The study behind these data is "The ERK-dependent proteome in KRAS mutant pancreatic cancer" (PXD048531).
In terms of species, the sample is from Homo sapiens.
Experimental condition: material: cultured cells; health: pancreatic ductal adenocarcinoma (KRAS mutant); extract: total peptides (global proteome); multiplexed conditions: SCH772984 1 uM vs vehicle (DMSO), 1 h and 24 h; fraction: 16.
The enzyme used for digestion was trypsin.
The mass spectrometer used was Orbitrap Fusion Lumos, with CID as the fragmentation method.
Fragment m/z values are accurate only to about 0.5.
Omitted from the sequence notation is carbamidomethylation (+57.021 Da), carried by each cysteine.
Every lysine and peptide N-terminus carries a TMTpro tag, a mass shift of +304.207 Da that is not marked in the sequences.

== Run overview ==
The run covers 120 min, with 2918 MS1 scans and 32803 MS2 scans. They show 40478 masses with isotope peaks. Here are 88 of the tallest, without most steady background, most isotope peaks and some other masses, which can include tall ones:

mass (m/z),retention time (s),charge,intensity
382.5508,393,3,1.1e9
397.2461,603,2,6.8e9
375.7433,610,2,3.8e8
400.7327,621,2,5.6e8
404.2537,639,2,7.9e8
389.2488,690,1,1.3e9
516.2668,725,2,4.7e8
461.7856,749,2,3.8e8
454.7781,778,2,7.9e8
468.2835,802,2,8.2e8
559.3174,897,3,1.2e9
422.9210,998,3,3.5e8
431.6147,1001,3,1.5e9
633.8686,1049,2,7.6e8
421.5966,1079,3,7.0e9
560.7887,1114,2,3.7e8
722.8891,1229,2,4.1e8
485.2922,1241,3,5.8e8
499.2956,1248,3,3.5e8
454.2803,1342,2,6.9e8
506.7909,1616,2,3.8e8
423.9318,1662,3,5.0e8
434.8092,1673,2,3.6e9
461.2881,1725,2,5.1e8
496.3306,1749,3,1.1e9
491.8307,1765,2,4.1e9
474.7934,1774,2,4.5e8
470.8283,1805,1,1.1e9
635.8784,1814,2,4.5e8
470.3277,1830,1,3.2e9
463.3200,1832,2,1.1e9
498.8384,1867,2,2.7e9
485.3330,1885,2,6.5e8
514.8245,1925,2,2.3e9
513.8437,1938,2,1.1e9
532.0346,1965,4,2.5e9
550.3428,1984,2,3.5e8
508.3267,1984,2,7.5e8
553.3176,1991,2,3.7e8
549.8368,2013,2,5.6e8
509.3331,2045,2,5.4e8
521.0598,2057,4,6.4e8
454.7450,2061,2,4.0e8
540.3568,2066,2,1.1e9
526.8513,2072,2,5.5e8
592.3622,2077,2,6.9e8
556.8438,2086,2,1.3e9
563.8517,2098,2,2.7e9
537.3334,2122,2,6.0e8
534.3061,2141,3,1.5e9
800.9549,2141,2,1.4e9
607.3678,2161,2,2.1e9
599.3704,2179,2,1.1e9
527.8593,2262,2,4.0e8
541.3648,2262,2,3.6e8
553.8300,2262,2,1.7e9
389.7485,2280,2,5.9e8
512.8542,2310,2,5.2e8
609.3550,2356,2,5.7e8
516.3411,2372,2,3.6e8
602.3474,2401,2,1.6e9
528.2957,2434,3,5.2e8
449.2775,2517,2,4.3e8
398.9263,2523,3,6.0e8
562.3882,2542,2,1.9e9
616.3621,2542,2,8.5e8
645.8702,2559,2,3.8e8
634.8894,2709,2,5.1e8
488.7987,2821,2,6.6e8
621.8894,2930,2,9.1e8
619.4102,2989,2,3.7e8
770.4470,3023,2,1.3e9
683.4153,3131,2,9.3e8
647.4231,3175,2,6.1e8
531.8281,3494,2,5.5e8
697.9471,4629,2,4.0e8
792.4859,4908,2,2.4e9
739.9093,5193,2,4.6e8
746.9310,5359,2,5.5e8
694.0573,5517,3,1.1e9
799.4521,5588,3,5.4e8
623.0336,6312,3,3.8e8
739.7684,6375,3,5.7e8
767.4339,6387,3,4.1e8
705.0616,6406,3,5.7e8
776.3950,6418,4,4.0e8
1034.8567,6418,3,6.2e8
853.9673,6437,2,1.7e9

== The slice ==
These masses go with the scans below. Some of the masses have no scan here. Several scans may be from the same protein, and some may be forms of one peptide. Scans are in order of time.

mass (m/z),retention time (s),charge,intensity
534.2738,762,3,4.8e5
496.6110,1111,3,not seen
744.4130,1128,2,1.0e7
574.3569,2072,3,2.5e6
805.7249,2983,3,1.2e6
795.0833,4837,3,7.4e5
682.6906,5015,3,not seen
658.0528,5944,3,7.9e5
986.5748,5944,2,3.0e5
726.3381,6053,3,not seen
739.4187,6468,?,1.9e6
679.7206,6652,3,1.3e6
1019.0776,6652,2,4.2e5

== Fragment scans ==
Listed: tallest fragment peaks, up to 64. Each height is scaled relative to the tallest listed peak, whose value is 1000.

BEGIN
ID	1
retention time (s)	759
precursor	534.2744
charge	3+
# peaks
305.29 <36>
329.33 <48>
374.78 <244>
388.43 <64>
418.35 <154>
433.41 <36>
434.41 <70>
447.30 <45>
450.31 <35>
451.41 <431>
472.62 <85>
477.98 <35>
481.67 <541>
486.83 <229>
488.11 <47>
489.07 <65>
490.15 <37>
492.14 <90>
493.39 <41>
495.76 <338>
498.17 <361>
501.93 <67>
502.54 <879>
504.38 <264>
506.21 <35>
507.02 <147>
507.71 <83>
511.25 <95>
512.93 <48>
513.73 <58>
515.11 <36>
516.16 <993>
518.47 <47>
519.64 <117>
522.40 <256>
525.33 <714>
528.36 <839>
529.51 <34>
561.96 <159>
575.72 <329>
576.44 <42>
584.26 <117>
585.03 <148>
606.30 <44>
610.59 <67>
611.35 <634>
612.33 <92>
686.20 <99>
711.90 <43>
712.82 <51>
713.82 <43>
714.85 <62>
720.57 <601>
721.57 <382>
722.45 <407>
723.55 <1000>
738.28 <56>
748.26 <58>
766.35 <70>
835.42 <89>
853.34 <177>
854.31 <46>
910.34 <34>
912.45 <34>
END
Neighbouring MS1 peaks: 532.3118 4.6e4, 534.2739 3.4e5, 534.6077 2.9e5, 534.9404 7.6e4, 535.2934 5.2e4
Assignment: EATCSHCK
Certainty: very strong
Fragment matches: 374.78 = y3++ or b4-H2O++; 418.35 = y4++ or b5-H2O++; 451.41 = y1; 486.83 = b6-H2O++; 495.76 = b6++; 498.17 = y5++; 528.36 = precursor-H2O+++; 575.72 = b7++; 584.26 = y7++; 606.30 = b3; 611.35 = y2; 612.33 = y2 13C; 766.35 = b4; 835.42 = y4; 853.34 = b5; 854.31 = b5 13C

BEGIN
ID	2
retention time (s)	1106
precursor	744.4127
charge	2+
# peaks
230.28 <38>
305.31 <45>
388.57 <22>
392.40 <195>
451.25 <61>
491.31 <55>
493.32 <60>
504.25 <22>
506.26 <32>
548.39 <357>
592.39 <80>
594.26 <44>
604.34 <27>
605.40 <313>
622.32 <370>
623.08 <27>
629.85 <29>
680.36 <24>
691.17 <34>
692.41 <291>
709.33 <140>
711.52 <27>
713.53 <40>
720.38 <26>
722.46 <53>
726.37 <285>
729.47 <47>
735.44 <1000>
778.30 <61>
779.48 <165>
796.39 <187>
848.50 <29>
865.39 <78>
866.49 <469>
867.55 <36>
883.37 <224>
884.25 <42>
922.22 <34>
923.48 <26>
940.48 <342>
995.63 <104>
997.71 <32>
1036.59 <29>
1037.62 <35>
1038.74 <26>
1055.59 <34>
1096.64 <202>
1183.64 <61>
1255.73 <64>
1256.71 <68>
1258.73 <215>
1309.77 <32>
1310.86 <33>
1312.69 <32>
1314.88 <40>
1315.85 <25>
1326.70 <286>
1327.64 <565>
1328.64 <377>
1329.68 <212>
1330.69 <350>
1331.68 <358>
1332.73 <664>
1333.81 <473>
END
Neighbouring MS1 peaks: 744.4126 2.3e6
Assignment: STESSSGPK
Certainty: very strong
Fragment matches: 392.40 = b1; 451.25 = y1; 493.32 = b2; 548.39 = y2; 594.26 = a3; 604.34 = b3-H2O; 605.40 = y3; 622.32 = b3; 692.41 = y4; 709.33 = b4; 735.44 = precursor-H2O++; 778.30 = b5-H2O; 779.48 = y5; 796.39 = b5; 848.50 = y6-H2O; 865.39 = b6-H2O; 866.49 = y6; 867.55 = y6 13C; 883.37 = b6; 884.25 = b6 13C; 923.48 = b7-NH3; 940.48 = b7; 995.63 = y7; 1037.62 = b8; 1038.74 = b8 13C; 1096.64 = y8

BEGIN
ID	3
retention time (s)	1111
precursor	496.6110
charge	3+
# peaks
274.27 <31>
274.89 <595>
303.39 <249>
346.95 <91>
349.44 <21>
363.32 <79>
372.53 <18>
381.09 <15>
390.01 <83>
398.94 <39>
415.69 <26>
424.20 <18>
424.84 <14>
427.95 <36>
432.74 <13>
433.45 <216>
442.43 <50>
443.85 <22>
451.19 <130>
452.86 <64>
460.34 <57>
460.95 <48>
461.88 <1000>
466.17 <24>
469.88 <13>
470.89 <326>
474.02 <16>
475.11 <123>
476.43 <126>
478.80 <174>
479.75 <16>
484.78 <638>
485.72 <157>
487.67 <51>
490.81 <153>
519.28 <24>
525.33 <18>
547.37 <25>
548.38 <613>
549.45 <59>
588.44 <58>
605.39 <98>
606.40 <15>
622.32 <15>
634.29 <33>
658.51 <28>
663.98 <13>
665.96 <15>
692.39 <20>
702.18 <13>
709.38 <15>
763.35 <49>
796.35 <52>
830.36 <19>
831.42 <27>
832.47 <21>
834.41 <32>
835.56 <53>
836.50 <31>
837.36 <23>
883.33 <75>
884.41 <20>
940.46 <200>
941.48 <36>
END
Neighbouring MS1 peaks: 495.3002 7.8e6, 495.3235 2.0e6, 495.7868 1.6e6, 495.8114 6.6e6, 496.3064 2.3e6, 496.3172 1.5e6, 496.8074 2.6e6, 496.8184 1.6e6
Same neutral mass as scan 2, in a different charge state and at about the same time. Recurring here: that scan's b4, b5, b6, b7, y1, y2, y3 and y4.
Assignment: STESSSGPK
Certainty: very strong
Fragment matches: 274.89 = y2++; 303.39 = y3++; 346.95 = y4++; 390.01 = y5++ or b5-H2O++; 451.19 = y1; 461.88 = b7-H2O++; 470.89 = b7++; 490.81 = precursor-H2O+++; 519.28 = b8++; 548.38 = y2; 549.45 = y2 13C; 605.39 = y3; 606.40 = y3 13C; 692.39 = y4; 709.38 = b4; 796.35 = b5; 883.33 = b6; 884.41 = b6 13C; 940.46 = b7; 941.48 = b7 13C

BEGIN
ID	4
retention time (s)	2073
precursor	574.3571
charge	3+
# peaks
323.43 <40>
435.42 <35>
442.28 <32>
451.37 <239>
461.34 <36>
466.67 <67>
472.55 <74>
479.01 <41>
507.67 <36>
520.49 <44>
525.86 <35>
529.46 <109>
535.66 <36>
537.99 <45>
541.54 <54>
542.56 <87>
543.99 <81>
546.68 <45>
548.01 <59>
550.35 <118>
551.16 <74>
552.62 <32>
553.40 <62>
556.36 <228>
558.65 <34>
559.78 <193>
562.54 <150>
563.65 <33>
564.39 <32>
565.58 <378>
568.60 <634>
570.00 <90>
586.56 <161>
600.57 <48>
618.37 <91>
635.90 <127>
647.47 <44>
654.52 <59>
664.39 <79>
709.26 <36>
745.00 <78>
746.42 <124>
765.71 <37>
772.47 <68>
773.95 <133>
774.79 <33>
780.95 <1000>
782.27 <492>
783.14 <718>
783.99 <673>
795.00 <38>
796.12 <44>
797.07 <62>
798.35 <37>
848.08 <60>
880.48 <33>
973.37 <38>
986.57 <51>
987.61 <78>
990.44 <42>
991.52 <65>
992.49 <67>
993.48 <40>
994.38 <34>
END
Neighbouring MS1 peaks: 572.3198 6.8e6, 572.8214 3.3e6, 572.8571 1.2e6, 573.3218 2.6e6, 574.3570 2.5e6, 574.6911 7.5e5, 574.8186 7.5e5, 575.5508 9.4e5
Assignment: RPLPTSTNVK
Certainty: very strong
Fragment matches: 451.37 = y1; 461.34 = b1; 525.86 = y7++; 529.46 = b7++; 550.35 = y2; 568.60 = precursor-H2O+++; 586.56 = b8++; 635.90 = b9++; 664.39 = y3

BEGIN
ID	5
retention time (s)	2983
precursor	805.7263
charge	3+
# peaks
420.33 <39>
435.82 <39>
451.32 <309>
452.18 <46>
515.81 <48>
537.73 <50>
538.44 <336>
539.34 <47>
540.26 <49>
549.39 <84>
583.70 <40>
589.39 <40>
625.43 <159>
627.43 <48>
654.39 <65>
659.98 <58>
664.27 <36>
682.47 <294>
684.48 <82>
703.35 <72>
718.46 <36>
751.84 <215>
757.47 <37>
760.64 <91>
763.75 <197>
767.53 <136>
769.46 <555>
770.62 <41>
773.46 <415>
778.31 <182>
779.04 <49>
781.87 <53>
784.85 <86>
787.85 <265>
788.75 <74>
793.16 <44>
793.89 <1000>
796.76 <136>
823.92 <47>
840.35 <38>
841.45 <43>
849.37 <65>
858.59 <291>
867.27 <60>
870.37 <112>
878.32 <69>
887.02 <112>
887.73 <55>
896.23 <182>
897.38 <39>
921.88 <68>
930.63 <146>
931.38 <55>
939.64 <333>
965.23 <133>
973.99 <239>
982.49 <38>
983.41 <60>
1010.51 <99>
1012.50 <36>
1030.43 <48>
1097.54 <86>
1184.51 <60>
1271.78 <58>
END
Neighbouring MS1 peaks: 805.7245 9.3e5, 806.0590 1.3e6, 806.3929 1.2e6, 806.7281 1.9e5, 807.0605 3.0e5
Assignment: DSFIENSSSNCTSGSSK
Certainty: very strong
Fragment matches: 420.33 = b1; 435.82 = y6++; 451.32 = y1; 452.18 = y1 13C; 515.81 = y7++; 538.44 = y2; 539.34 = y2 13C; 549.39 = b7++; 625.43 = y3; 654.39 = b3; 659.98 = y10++; 682.47 = y4; 684.48 = b10-H2O++; 703.35 = y11++; 751.84 = y12-NH3++ or y12-H2O++; 760.64 = y12++; 767.53 = b4; 769.46 = y5; 770.62 = y5 13C; 773.46 = b11++; 823.92 = b12++; 858.59 = b13-H2O++; 870.37 = y6; 887.02 = b14-H2O++; 896.23 = b14++; 930.63 = b15-H2O++; 939.64 = b15++; 973.99 = b16-H2O++; 982.49 = a6; 1010.51 = b6; 1012.50 = y7-H2O; 1030.43 = y7; 1097.54 = b7; 1184.51 = b8

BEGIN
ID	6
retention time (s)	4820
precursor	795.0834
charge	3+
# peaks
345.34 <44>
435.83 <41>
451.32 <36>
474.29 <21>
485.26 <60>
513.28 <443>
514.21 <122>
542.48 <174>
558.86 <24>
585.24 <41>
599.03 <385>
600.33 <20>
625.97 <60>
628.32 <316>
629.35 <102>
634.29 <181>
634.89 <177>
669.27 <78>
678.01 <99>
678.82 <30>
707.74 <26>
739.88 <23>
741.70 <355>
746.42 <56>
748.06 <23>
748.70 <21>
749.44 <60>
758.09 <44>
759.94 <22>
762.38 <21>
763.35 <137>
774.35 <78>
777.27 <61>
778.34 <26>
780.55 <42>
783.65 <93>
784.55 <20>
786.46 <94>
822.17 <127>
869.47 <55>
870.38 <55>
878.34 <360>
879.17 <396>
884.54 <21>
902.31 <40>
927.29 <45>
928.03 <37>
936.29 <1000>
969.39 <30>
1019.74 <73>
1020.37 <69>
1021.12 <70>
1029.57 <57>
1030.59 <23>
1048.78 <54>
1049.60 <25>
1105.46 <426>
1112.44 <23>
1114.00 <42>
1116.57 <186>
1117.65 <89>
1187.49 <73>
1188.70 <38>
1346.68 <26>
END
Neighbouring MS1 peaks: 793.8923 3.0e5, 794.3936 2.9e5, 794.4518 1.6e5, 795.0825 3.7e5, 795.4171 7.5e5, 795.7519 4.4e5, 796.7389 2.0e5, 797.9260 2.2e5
Assignment: HALDEVNLASCQLDPAGLR
Certainty: very strong
Fragment matches: 345.34 = y3; 513.28 = y5 or b2; 542.48 = b7++; 558.86 = y10++; 599.03 = b8++; 628.32 = y6; 629.35 = y6 13C; 634.29 = b9++; 678.01 = b10++; 707.74 = y13++; 822.17 = y15++ or b12++; 869.47 = y8; 878.34 = b13++; 936.29 = y17++ or b14++; 969.39 = b6; 1029.57 = y9; 1030.59 = y9 13C; 1105.46 = b18++; 1116.57 = y10; 1117.65 = y10 13C; 1187.49 = y11

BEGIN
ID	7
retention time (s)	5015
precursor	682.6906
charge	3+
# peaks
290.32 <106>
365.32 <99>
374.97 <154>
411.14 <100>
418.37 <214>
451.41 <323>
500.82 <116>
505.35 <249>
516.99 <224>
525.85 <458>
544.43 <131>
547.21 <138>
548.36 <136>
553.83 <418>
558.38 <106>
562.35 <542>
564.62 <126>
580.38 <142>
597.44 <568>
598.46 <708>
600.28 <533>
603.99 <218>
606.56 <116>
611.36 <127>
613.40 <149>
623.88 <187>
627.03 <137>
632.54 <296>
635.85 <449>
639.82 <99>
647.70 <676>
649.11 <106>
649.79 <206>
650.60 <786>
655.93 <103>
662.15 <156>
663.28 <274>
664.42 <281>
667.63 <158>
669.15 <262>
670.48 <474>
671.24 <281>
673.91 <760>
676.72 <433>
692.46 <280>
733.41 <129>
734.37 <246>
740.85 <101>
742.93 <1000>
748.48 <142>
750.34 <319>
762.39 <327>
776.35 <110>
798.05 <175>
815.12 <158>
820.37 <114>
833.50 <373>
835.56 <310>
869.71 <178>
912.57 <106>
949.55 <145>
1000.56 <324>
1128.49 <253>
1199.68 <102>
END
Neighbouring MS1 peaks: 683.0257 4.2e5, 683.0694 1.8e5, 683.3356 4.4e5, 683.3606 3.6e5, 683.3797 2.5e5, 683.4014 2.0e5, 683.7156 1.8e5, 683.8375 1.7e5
Assignment: ANLFAQTYGLTGSQDR
Certainty: very strong
Fragment matches: 290.32 = y2; 418.37 = y3; 505.35 = y4; 562.35 = y5; 598.46 = b8-H2O++; 613.40 = y11++; 627.03 = b9-H2O++; 635.85 = b9++; 649.11 = y12++; 663.28 = y6; 676.72 = precursor-H2O+++; 692.46 = b10++; 733.41 = b4-NH3; 742.93 = b11++; 750.34 = b4; 762.39 = b12-H2O++; 776.35 = y7; 815.12 = b13++; 833.50 = y8; 949.55 = b6

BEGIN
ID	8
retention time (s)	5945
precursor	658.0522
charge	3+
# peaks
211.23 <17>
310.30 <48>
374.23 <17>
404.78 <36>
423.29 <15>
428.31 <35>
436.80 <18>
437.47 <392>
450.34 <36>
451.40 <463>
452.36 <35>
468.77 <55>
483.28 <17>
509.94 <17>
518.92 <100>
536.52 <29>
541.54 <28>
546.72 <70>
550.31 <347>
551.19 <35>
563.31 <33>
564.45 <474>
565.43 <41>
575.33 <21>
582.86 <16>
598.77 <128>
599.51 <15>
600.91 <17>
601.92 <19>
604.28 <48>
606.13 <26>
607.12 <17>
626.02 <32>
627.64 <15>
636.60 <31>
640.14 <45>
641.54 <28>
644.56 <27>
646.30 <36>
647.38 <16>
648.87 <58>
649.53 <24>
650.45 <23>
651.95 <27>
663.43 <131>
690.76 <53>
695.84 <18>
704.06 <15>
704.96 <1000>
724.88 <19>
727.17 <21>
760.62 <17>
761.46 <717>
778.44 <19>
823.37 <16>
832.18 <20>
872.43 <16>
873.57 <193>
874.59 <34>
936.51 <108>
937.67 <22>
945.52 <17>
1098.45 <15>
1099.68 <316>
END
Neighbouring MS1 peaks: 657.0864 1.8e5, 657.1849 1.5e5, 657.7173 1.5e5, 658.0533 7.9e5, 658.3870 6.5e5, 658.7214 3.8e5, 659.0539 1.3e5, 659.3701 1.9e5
Assignment: SIDGMQYPIVIK
Certainty: very strong
Fragment matches: 437.47 = y5++; 451.40 = y1; 452.36 = y1 13C; 468.77 = b6++; 518.92 = y6++; 550.31 = b7++; 564.45 = y2; 565.43 = y2 13C; 598.77 = b8++; 663.43 = y3; 704.96 = b10++; 761.46 = b11++; 873.57 = y5; 874.59 = y5 13C; 936.51 = b6; 937.67 = b6 13C; 1099.68 = b7

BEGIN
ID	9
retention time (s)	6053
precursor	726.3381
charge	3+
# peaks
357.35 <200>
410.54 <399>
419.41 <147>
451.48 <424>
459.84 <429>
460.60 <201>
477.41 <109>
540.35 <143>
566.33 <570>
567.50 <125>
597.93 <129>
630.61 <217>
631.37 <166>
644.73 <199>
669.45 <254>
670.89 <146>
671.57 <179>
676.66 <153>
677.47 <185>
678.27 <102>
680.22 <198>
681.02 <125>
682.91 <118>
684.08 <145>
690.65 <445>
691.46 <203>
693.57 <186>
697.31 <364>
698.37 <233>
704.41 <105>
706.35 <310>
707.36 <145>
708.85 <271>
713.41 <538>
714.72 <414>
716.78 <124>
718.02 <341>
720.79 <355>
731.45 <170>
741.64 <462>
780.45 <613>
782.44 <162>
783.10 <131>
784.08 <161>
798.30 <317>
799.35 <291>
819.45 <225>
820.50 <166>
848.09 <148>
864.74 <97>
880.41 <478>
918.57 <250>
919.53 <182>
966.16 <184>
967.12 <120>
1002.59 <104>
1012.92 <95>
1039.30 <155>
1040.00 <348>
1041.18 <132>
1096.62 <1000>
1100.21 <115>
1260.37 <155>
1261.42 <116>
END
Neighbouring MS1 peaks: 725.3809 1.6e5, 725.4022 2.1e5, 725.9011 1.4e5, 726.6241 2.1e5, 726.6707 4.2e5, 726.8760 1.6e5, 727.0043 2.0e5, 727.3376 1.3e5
Assignment: CLQIVCDWTDYDER
Certainty: weak
Fragment matches: 670.89 = y10-H2O++; 680.22 = y5-NH3 or y10++; 690.65 = b8++; 697.31 = y5; 706.35 = b3; 707.36 = b3 13C; 798.30 = y6; 819.45 = b4; 918.57 = b5; 919.53 = b5 13C

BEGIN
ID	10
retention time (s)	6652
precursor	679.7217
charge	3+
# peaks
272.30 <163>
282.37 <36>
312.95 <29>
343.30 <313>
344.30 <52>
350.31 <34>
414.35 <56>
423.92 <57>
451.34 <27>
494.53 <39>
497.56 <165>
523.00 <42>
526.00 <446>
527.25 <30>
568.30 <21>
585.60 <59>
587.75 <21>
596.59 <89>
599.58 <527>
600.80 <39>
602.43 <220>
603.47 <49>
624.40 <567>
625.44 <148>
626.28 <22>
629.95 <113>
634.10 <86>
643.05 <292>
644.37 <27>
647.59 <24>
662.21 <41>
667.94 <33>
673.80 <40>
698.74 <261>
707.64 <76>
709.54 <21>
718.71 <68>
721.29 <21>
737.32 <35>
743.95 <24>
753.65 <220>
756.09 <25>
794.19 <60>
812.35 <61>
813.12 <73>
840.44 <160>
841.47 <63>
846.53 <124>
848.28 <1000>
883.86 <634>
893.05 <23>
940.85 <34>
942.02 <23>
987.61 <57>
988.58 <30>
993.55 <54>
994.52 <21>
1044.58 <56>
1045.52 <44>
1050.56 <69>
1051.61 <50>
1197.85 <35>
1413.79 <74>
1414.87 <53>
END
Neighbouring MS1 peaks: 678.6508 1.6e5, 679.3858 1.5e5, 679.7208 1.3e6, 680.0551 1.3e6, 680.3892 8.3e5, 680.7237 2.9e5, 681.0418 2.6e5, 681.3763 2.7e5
Assignment: LALPFFGFSEPLAAPR
Certainty: very strong
Fragment matches: 272.30 = y2; 343.30 = y3; 414.35 = y4; 494.53 = y9++; 497.56 = b6++; 523.00 = y10++; 526.00 = b7++; 527.25 = y5; 596.59 = y11++; 599.58 = b8++; 602.43 = b3; 603.47 = b3 13C; 624.40 = y6; 625.44 = y6 13C; 634.10 = b9-H2O++; 643.05 = b9++; 698.74 = b10-H2O++; 756.09 = b11++; 840.44 = y8; 841.47 = y8 13C; 846.53 = b5; 848.28 = b13++; 883.86 = b14++; 987.61 = y9; 988.58 = y9 13C; 993.55 = b6; 994.52 = b6 13C; 1044.58 = y10; 1045.52 = y10 13C; 1050.56 = b7; 1051.61 = b7 13C; 1197.85 = b8; 1413.79 = b10; 1414.87 = b10 13C

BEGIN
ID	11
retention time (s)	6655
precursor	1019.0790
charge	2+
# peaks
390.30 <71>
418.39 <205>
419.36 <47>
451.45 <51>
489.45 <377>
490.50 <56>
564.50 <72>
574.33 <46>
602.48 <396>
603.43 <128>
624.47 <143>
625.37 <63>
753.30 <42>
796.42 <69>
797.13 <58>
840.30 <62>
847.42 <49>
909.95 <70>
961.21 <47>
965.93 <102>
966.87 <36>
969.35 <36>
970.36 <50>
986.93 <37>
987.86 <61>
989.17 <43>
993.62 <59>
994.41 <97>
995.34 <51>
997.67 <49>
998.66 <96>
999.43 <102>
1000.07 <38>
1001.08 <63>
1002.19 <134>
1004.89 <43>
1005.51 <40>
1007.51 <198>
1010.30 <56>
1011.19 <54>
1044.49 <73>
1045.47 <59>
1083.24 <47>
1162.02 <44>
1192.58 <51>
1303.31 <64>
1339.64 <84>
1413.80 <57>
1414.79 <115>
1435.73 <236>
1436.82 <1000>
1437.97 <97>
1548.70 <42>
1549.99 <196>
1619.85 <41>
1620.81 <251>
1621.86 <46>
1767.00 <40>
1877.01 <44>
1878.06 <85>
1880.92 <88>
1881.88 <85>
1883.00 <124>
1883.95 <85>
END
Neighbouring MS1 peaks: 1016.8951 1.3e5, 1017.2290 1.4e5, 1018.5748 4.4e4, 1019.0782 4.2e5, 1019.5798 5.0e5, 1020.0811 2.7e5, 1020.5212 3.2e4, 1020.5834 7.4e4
The same neutral mass as scan 10, in a different charge state and at about the same time. Shared peaks include that scan's b3, b6, b10, y6 and y10.
Assignment: LALPFFGFSEPLAAPR
Certainty: very strong
Fragment matches: 390.30 = a1; 418.39 = b1; 419.36 = b1 13C; 489.45 = b2; 490.50 = b2 13C; 602.48 = b3; 603.43 = b3 13C; 624.47 = y6; 625.37 = y6 13C; 993.62 = b6; 1010.30 = precursor-H2O++; 1044.49 = y10; 1045.47 = y10 13C; 1413.80 = b10; 1435.73 = y13; 1619.85 = y15

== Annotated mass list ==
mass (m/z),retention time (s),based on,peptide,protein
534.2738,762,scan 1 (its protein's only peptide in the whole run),EATCSHCK,TRAF3 (rests on one peptide)
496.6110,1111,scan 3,STESSSGPK,ATXN2
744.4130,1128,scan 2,STESSSGPK,ATXN2
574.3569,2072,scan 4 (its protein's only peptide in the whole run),RPLPTSTNVK,MED13 (rests on one peptide)
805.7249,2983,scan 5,DSFIENSSSNCTSGSSK,ATXN2
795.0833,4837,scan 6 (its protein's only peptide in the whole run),HALDEVNLASCQLDPAGLR,NLRX1 (rests on one peptide)
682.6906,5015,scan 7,ANLFAQTYGLTGSQDR,UBA1
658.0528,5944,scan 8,SIDGMQYPIVIK,L2HGDH
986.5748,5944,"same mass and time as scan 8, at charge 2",SIDGMQYPIVIK,L2HGDH
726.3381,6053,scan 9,CLQIVCDWTDYDER (only a guess),"OGT, if the peptide is right"
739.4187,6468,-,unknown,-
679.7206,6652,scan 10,LALPFFGFSEPLAAPR,UBA1
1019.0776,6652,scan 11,LALPFFGFSEPLAAPR,UBA1

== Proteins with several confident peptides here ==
- Scans 2, 3 and 5: 2 peptides of Ataxin-2 (ATXN2, Q99700). These scans cover residues 312-320 and 842-858 of its 1313 residues.
- Scans 7, 10 and 11: 2 peptides of Ubiquitin-like modifier-activating enzyme 1 (UBA1, P22314). These scans cover residues 769-784 and 929-944 of its 1058 residues.